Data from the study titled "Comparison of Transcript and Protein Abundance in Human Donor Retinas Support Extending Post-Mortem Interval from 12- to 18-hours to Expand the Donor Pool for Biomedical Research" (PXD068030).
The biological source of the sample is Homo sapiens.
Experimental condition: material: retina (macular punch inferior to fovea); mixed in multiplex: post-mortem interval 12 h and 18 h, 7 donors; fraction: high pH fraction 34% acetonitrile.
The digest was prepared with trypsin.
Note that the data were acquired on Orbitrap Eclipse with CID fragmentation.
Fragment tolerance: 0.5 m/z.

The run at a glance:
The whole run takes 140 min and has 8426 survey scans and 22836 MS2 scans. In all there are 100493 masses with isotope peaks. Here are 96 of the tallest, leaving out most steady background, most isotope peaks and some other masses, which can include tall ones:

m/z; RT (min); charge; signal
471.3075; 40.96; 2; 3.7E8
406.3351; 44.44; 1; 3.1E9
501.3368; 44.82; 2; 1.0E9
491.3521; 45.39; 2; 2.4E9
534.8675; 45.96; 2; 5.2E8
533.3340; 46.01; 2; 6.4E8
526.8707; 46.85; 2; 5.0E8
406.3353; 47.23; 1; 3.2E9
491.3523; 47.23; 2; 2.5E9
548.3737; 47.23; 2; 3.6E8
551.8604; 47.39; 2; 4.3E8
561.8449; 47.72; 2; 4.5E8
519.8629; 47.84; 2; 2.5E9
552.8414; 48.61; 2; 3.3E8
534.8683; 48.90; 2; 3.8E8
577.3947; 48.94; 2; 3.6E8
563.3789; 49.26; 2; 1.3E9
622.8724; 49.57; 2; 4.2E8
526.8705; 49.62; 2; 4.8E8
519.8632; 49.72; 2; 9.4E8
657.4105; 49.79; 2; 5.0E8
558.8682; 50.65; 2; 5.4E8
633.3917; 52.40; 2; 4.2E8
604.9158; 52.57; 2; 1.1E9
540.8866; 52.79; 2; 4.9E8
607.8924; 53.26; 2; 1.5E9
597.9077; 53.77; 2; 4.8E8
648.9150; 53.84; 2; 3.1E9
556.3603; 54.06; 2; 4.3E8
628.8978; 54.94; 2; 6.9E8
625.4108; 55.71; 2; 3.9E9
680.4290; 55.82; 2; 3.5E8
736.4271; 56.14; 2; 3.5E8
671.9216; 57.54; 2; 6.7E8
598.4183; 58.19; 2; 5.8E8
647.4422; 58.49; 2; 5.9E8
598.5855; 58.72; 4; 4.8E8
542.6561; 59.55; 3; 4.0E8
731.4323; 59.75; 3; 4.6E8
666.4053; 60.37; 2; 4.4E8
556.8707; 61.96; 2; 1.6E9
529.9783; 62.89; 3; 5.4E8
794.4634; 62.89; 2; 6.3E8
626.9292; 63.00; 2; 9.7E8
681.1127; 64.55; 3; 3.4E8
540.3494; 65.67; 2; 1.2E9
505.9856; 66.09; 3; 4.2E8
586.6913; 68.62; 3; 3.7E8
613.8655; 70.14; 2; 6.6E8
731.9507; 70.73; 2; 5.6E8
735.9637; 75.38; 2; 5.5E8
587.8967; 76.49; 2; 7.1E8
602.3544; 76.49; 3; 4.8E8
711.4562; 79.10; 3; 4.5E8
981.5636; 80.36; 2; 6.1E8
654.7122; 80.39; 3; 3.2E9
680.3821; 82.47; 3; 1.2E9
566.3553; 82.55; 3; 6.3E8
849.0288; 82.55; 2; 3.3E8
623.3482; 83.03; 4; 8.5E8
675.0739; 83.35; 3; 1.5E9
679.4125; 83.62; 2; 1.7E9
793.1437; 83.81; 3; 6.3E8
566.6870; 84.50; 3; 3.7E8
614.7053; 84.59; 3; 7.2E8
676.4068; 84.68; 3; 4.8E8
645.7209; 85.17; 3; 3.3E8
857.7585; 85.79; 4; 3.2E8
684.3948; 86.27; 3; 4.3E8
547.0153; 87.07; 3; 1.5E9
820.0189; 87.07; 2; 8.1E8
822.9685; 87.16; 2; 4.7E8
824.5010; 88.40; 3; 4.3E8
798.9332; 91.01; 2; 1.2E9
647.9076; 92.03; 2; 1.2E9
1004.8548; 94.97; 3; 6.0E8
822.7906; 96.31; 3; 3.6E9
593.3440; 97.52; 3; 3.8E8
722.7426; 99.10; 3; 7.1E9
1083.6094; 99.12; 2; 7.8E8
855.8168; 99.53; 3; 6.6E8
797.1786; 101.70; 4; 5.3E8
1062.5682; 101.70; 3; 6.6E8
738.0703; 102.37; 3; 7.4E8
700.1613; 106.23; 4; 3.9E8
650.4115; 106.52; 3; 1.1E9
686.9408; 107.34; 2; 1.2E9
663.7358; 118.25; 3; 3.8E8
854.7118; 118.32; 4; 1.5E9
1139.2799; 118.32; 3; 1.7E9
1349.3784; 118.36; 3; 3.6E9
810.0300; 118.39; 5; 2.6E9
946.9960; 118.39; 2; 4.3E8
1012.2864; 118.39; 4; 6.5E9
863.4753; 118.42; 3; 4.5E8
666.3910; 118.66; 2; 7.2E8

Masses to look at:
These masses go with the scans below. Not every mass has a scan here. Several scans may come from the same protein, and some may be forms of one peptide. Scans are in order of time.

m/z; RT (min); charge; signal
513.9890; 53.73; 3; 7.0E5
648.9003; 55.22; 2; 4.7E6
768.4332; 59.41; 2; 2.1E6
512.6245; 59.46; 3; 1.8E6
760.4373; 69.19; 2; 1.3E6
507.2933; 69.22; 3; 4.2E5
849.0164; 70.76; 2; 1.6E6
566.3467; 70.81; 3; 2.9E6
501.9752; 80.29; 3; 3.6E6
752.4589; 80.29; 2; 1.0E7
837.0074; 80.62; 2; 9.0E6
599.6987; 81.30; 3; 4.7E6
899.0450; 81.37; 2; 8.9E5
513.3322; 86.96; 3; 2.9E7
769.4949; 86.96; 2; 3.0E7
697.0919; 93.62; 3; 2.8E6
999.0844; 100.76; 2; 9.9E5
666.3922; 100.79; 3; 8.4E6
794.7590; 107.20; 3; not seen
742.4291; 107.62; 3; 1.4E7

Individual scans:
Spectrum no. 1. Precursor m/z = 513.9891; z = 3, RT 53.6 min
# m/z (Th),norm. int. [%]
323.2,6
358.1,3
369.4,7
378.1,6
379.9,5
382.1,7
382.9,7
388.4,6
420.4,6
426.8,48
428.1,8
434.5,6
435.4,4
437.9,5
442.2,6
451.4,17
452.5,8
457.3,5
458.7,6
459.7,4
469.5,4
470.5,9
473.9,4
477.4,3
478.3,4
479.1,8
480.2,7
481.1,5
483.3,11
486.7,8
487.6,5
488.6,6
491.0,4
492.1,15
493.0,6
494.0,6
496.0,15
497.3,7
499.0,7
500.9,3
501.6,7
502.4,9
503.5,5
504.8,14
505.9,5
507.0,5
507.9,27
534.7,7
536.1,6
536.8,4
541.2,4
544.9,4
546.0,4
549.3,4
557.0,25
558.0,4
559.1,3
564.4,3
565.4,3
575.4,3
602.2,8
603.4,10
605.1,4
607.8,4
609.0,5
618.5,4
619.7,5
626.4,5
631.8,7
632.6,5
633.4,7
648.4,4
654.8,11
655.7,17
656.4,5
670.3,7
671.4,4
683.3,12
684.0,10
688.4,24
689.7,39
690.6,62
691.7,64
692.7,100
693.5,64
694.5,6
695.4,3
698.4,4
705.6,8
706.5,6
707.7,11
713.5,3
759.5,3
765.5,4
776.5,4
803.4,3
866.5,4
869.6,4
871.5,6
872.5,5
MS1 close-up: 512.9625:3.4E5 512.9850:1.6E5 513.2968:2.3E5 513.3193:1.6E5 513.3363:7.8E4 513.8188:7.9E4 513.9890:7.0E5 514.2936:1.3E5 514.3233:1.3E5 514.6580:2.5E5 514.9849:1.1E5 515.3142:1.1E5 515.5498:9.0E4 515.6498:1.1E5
Match: (tmtpro)-K(tmtpro)DLFPVGR
Estimated confidence: probable, 90%
Explained peaks: b2^2 (426.8) | b3^2 (483.3) | b4^2 (557.0) | y5 (575.4) | b6^2 (654.8) | b7^2 (683.3) | y6 (688.4) | y7 (803.4)

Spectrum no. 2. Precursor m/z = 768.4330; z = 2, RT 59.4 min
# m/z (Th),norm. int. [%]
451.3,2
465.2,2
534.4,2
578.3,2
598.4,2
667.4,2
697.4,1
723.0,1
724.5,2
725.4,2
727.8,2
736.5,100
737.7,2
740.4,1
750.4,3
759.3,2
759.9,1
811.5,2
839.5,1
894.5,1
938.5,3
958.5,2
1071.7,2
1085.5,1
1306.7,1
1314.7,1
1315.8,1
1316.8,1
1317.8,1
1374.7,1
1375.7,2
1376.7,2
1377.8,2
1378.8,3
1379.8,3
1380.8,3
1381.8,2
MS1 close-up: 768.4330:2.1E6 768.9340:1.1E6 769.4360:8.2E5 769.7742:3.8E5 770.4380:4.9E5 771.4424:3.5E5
Match: (tmtpro)-C(cam)IFNVM(ox)K(tmtpro)
Estimated confidence: probable, 90%
Explained peaks: y1 (451.3) | b2 (578.3) | y2 (598.4) | b3 (725.4) | b4 (839.5) | b5 (938.5) | b6 (1085.5)

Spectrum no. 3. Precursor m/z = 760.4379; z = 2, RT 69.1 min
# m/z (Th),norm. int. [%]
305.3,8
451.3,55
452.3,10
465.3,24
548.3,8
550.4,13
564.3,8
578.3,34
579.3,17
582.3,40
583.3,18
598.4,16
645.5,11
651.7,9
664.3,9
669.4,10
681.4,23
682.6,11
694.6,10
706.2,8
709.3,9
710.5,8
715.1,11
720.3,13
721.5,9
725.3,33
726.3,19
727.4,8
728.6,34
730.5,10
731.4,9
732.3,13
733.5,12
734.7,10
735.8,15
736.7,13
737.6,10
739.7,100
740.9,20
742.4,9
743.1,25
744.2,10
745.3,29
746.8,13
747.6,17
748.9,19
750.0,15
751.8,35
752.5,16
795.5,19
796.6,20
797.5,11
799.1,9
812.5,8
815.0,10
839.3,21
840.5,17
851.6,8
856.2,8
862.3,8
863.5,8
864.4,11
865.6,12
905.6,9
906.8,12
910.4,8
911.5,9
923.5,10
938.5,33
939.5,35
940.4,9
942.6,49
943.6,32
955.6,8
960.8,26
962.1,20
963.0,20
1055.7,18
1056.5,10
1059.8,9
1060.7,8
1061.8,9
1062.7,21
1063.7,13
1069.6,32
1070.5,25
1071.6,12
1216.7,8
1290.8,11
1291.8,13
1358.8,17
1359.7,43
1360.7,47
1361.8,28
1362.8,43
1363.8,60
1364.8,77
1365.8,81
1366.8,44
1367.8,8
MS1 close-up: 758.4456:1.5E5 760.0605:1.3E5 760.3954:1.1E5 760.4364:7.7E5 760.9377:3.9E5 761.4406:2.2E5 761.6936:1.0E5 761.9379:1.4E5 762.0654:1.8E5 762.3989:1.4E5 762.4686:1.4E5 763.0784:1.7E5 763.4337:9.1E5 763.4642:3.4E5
Relative to scan 2, this peptide measures about 15.99 Da lighter. Recurring here: scan 2's b2, b3, b5 and y1. Moved by the same mass: scan 2's b6 to 1069.6, y2 to 582.3.
Match: (tmtpro)-C(cam)IFNVMK(tmtpro)
Estimated confidence: confident, 99%
Explained peaks: y1 (451.3) | y1 13C (452.3) | b1 (465.3) | a2 (550.4) | y2-H2O (564.3) | b2 (578.3) | b2 13C (579.3) | y2 (582.3) | y2 13C (583.3) | y3 (681.4) | b3 (725.3) | b3 13C (726.3) | precursor-H2O^2 (751.8) | y4 (795.5) | b5 (938.5) | y5 (942.6) | y5 13C (943.6) | y6 (1055.7) | y6 13C (1056.5) | b6 (1069.6) | b6 13C (1070.5)

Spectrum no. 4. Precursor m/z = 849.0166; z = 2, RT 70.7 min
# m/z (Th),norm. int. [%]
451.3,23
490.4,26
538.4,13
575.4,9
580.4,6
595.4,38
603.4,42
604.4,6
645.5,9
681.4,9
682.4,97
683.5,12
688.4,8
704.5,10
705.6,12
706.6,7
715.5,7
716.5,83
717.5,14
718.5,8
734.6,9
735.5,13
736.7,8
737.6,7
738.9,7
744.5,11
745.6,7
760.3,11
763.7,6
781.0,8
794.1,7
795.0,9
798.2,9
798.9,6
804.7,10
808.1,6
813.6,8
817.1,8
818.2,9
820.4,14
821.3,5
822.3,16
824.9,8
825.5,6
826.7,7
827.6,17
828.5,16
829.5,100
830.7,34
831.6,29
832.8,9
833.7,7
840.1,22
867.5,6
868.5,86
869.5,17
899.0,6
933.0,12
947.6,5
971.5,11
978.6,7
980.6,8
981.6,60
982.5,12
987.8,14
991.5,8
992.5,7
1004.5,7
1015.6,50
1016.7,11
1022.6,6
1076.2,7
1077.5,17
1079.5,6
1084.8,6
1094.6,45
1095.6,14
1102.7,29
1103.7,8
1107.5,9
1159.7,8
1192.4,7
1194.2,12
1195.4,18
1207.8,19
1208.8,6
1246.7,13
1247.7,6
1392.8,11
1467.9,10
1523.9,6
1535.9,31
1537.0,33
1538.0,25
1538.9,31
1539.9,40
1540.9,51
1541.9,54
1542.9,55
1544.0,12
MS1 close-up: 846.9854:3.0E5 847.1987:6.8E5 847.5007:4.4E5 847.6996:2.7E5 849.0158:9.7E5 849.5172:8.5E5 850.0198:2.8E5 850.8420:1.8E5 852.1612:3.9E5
Match: (tmtpro)-GQILLWSGSK(tmtpro)
Estimated confidence: confident, 99%
Explained peaks: y1 (451.3) | b2 (490.4) | y2 (538.4) | a3 (575.4) | y3 (595.4) | b3 (603.4) | y4 (682.4) | y4 13C (683.5) | a4 (688.4) | b4 (716.5) | b4 13C (717.5) | b5 (829.5) | b5 13C (830.7) | precursor-H2O^2 (840.1) | y5 (868.5) | y5 13C (869.5) | y6 (981.6) | y6 13C (982.5) | b6 (1015.6) | b6 13C (1016.7) | y7 (1094.6) | y7 13C (1095.6) | b7 (1102.7) | b7 13C (1103.7) | b8 (1159.7) | y8 (1207.8) | y8 13C (1208.8) | b9 (1246.7) | b9 13C (1247.7)

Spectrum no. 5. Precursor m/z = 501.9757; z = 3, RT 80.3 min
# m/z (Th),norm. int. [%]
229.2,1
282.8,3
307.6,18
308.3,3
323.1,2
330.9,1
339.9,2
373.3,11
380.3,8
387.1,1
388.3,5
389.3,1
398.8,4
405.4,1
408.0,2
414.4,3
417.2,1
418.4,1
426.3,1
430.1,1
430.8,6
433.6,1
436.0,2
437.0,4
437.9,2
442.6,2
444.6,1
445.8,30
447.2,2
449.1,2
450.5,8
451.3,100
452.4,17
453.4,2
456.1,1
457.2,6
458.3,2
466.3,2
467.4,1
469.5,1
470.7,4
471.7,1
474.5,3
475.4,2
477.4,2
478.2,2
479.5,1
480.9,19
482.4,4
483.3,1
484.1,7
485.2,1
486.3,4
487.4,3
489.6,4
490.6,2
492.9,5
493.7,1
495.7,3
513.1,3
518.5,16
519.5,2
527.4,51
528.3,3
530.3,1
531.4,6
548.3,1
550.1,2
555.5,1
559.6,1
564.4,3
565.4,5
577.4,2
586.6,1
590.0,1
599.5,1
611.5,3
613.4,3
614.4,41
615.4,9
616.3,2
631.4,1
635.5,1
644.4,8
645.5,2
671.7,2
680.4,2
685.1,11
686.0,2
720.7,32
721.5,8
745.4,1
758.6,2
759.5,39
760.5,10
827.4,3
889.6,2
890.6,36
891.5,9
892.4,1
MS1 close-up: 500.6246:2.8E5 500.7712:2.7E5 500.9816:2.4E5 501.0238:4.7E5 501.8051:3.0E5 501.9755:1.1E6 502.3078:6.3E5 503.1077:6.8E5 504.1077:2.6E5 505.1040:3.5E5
Match: (tmtpro)-LLLDMYK(tmtpro)
Estimated confidence: confident, 99%
Explained peaks: y2^2 (307.6) | y3^2 (373.3) | b4^2 (380.3) | y4^2 (430.8) | b5^2 (445.8) | y1 (451.3) | y1 13C (452.4) | b6-H2O^2 (518.5) | b6^2 (527.4) | b2 (531.4) | y2 (614.4) | y2 13C (615.4) | b3 (644.4) | b3 13C (645.5) | b4 (759.5) | b4 13C (760.5) | b5 (890.6) | b5 13C (891.5)

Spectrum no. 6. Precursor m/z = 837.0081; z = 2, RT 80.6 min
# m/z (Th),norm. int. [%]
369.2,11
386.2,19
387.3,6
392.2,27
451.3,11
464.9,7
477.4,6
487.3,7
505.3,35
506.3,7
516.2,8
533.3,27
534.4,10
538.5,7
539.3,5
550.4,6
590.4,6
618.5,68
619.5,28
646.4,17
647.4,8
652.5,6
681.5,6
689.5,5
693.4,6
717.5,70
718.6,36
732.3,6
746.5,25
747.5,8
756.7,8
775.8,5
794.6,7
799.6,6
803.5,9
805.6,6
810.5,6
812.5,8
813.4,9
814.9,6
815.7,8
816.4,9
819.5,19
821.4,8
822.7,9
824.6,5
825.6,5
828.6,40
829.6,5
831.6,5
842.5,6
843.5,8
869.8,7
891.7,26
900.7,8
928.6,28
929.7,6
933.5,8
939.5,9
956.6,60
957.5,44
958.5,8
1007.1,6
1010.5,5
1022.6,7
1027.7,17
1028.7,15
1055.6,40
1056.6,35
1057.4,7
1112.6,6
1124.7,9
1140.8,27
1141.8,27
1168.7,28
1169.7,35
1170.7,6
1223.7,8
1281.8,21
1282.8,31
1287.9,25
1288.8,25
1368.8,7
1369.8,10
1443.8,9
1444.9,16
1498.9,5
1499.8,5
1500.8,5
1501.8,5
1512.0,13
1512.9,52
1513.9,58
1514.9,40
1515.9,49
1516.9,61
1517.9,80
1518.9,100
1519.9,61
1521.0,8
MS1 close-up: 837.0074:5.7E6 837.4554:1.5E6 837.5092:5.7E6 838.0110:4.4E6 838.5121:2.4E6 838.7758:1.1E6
Match: (tmtpro)-SLLVNPVLFPNR
Estimated confidence: confident, 99%
Explained peaks: y3-NH3 (369.2) | y3 (386.2) | y3 13C (387.3) | b1 (392.2) | a2 (477.4) | b2-H2O (487.3) | b2 (505.3) | b2 13C (506.3) | y4-NH3 (516.2) | y4 (533.3) | y4 13C (534.4) | a3 (590.4) | b3 (618.5) | b3 13C (619.5) | y5 (646.4) | y5 13C (647.4) | a4 (689.5) | b4 (717.5) | b4 13C (718.6) | a5 (803.5) | b5 (831.6) | y7 (842.5) | b6 (928.6) | b6 13C (929.7) | y8-NH3 (939.5) | y8 (956.6) | y8 13C (957.5) | b7 (1027.7) | y9 (1055.6) | b8 (1140.8) | y10 (1168.7) | y11 (1281.8) | b9 (1287.9) | b11 (1498.9) | b11 13C (1499.8)

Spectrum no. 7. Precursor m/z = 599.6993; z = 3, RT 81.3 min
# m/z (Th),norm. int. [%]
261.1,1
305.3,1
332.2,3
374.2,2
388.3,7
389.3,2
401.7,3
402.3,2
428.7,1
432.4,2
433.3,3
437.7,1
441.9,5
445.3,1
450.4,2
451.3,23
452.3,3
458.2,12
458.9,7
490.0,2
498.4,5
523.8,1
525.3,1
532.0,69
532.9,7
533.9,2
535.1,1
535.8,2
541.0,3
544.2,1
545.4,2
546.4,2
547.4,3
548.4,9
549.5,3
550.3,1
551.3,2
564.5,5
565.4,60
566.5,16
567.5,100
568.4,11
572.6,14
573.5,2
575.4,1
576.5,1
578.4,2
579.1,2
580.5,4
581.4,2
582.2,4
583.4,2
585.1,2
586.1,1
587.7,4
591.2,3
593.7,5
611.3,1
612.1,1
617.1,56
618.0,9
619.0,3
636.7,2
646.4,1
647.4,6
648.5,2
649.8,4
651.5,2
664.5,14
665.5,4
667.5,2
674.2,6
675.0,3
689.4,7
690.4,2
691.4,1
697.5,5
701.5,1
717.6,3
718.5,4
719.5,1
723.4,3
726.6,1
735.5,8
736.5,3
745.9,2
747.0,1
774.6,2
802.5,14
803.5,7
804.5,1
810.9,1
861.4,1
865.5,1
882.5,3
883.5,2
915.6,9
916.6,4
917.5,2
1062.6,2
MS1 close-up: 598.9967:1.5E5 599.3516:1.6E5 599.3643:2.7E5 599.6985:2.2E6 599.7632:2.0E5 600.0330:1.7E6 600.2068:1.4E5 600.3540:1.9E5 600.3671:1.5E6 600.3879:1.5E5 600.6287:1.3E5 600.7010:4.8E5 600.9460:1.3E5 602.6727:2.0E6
Match: (tmtpro)-DVVAIIM(ox)AVNK(tmtpro)
Estimated confidence: confident, 99%
Explained peaks: y5^2 (441.9) | y1 (451.3) | y1 13C (452.3) | b6^2 (458.2) | y6^2 (498.4) | b7^2 (532.0) | y2-NH3 (548.4) | y2-NH3 13C (549.5) | y2 (565.4) | y2 13C (566.5) | b8^2 (567.5) | b9^2 (617.1) | y3-NH3 (647.4) | y3-NH3 13C (648.5) | y3 (664.5) | y3 13C (665.5) | y4-NH3 (718.5) | y4-NH3 13C (719.5) | y4 (735.5) | y4 13C (736.5) | b5 (802.5) | b5 13C (803.5) | y5 (882.5) | y5 13C (883.5) | b6 (915.6) | b6 13C (916.6)

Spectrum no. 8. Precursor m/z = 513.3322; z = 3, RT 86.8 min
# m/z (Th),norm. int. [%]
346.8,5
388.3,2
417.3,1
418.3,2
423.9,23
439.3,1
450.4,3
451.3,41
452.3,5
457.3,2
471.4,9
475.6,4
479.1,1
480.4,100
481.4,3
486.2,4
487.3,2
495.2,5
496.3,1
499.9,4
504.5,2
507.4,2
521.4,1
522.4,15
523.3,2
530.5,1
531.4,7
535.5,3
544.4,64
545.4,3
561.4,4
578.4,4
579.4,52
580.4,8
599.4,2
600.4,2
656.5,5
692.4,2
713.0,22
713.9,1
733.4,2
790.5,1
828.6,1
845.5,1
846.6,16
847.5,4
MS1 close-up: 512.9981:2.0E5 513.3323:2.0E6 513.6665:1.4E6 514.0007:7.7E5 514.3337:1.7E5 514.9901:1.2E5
Match: (tmtpro)-LISDLLGAK(tmtpro)
Estimated confidence: confident, 99%
Explained peaks: y4^2 (346.8) | b1 (418.3) | b5^2 (423.9) | y1 (451.3) | y1 13C (452.3) | b6-H2O^2 (471.4) | b6^2 (480.4) | y2 (522.4) | y2 13C (523.3) | b2 (531.4) | b8^2 (544.4) | y3 (579.4) | y3 13C (580.4) | y4 (692.4) | b4 (733.4) | b5 (846.6) | b5 13C (847.5)

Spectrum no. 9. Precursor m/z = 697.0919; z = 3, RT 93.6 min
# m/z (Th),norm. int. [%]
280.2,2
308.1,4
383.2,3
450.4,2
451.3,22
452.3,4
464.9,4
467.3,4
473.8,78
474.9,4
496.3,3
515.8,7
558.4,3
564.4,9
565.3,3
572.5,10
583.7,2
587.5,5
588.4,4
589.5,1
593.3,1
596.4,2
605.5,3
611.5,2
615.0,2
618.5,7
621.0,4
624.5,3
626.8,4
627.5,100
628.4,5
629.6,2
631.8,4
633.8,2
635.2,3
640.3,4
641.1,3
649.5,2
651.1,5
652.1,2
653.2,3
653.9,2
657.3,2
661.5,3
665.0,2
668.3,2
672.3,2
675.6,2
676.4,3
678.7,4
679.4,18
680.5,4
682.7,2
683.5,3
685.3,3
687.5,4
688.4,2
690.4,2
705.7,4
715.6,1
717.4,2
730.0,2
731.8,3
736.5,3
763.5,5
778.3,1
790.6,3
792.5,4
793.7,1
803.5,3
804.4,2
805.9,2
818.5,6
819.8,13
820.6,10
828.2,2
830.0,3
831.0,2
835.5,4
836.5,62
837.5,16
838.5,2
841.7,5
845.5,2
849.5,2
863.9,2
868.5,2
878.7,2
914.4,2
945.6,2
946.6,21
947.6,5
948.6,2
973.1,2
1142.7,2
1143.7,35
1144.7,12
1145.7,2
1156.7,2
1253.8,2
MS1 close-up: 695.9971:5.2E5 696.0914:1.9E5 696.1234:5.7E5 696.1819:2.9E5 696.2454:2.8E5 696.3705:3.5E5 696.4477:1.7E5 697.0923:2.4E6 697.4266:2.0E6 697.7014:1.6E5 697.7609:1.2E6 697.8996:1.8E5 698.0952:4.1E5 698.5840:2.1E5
Match: (tmtpro)-TLVSMPPLPGLDLK(tmtpro)
Estimated confidence: confident, 99%
Explained peaks: y1 (451.3) | y1 13C (452.3) | y6^2 (473.8) | b7^2 (515.8) | y2 (564.4) | y2 13C (565.3) | b8^2 (572.5) | b9^2 (621.0) | y9^2 (627.5) | y3 (679.4) | y3 13C (680.5) | y11^2 (736.5) | b12^2 (763.5) | y4 (792.5) | y4 13C (793.7) | b5-H2O (818.5) | b13^2 (819.8) | b5 (836.5) | b5 13C (837.5) | y6 (946.6) | y6 13C (947.6) | b8 (1143.7) | b8 13C (1144.7) | y8 (1156.7) | y9 (1253.8)

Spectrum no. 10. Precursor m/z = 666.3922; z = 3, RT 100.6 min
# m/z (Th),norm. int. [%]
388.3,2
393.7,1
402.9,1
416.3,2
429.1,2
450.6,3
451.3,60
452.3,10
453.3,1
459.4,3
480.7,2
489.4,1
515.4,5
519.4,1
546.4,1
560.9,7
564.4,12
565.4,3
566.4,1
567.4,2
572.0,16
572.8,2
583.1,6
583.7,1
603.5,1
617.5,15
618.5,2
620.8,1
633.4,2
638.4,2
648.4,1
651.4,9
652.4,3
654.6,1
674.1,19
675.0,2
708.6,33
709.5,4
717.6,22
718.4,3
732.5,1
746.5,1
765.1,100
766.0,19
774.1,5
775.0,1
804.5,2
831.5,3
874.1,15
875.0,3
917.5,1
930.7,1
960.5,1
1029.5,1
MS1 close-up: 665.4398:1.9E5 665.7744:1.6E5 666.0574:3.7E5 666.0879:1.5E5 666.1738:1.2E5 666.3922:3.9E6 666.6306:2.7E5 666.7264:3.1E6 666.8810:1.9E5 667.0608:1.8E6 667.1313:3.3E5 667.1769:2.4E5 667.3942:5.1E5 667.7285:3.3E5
Match: (tmtpro)-INEAVEC(cam)LLSLK(tmtpro)
Estimated confidence: confident, 99%
Explained peaks: y1 (451.3) | y1 13C (452.3) | b2-NH3 (515.4) | b7^2 (560.9) | y2 (564.4) | y2 13C (565.4) | b8^2 (617.5) | y3 (651.4) | y3 13C (652.4) | b9^2 (674.1) | b10-H2O^2 (708.6) | b10^2 (717.6) | b11-H2O^2 (765.1) | b11^2 (774.1) | b5 (831.5)

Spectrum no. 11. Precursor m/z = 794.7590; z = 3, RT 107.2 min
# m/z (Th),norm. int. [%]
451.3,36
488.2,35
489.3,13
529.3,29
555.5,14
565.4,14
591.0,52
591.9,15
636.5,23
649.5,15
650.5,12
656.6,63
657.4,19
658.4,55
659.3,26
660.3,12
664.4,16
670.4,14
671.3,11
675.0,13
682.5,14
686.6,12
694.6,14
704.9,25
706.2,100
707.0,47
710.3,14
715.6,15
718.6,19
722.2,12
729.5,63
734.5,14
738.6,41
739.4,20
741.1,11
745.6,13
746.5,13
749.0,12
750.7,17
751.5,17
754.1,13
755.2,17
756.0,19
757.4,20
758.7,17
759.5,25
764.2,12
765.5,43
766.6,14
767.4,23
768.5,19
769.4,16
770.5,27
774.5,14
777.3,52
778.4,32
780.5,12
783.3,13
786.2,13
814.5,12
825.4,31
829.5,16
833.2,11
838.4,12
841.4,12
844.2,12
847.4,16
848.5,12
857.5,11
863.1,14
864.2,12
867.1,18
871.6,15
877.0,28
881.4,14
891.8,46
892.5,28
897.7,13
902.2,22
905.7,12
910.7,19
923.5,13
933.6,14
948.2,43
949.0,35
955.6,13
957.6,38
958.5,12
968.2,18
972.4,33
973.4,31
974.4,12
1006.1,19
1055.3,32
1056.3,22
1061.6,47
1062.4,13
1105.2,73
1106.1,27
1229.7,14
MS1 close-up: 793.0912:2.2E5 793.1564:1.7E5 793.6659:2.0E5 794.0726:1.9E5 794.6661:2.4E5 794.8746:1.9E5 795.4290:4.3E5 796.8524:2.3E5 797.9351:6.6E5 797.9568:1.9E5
Match: (tmtpro)-YMASGPVVAMVWQGLDVVR
Estimated confidence: probable, 90%
Explained peaks: y4 (488.2) | y4 13C (489.3) | b9^2 (591.0) | b10^2 (656.6) | y6 (658.4) | y6 13C (659.3) | b3 (670.4) | b11^2 (706.2) | b4-H2O (739.4) | b4 (757.4) | b5 (814.5) | b13^2 (863.1) | b14^2 (891.8) | b15^2 (948.2) | y8 (972.4) | b17^2 (1055.3)

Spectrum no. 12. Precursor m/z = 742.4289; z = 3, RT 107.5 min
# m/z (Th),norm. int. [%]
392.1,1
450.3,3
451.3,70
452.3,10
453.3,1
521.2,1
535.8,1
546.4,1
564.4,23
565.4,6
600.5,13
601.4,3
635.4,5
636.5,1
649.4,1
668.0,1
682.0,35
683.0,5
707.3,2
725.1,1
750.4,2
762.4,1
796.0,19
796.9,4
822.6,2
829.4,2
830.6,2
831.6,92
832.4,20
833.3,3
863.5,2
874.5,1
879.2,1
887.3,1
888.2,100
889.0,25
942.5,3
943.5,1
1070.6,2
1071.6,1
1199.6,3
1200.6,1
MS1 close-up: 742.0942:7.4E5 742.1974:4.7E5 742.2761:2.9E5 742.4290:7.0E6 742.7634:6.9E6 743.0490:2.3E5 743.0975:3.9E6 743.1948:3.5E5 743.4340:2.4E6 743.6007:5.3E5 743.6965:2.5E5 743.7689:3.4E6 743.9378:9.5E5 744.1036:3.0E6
Match: (tmtpro)-TYLFLQEYLDAIK(tmtpro)
Estimated confidence: confident, 99%
Explained peaks: y1 (451.3) | y1 13C (452.3) | y2 (564.4) | y2 13C (565.4) | b7^2 (600.5) | y3 (635.4) | y3 13C (636.5) | b8^2 (682.0) | y4 (750.4) | b10^2 (796.0) | b4 (829.4) | b11^2 (831.6) | y5 (863.5) | b12^2 (888.2) | b5 (942.5) | b5 13C (943.5) | b6 (1070.6) | b6 13C (1071.6) | b7 (1199.6) | b7 13C (1200.6)

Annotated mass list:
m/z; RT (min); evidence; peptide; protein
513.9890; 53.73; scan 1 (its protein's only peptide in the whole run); (tmtpro)-K(tmtpro)DLFPVGR; CRYZL1 (rests on one peptide)
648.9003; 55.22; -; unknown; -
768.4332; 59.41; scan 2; (tmtpro)-C(cam)IFNVM(ox)K(tmtpro); PDE6A
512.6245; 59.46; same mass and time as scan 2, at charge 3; (tmtpro)-C(cam)IFNVM(ox)K(tmtpro); PDE6A
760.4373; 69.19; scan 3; (tmtpro)-C(cam)IFNVMK(tmtpro); PDE6A
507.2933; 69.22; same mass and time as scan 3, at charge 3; (tmtpro)-C(cam)IFNVMK(tmtpro); PDE6A
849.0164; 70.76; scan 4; (tmtpro)-GQILLWSGSK(tmtpro); PDE6A
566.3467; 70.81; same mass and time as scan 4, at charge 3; (tmtpro)-GQILLWSGSK(tmtpro); PDE6A
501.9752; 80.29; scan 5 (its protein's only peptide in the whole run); (tmtpro)-LLLDMYK(tmtpro); RNF40 (rests on one peptide)
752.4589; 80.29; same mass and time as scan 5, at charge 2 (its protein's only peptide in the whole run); (tmtpro)-LLLDMYK(tmtpro); RNF40 (rests on one peptide)
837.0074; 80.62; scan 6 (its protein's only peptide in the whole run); (tmtpro)-SLLVNPVLFPNR; TMEM70 (rests on one peptide)
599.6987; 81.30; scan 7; (tmtpro)-DVVAIIM(ox)AVNK(tmtpro); PDE6A
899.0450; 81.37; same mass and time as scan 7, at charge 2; (tmtpro)-DVVAIIM(ox)AVNK(tmtpro); PDE6A
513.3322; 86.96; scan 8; (tmtpro)-LISDLLGAK(tmtpro); PDE6A
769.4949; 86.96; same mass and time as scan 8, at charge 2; (tmtpro)-LISDLLGAK(tmtpro); PDE6A
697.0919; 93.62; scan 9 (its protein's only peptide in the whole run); (tmtpro)-TLVSMPPLPGLDLK(tmtpro); RFX5 (rests on one peptide)
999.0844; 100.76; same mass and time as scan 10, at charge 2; (tmtpro)-INEAVEC(cam)LLSLK(tmtpro); EPRS1
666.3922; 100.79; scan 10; (tmtpro)-INEAVEC(cam)LLSLK(tmtpro); EPRS1
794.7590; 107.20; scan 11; (tmtpro)-YMASGPVVAMVWQGLDVVR; NME3
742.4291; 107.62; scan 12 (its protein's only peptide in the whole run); (tmtpro)-TYLFLQEYLDAIK(tmtpro); SERPINB3 (rests on one peptide)

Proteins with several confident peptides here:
- Scans 2, 3, 4, 7 and 8: 4 peptides of Rod cGMP-specific 3',5'-cyclic phosphodiesterase subunit alpha (PDE6A, P16499). These scans cover residues 32-40, 77-83, 187-197 and 238-247 of its 860 residues.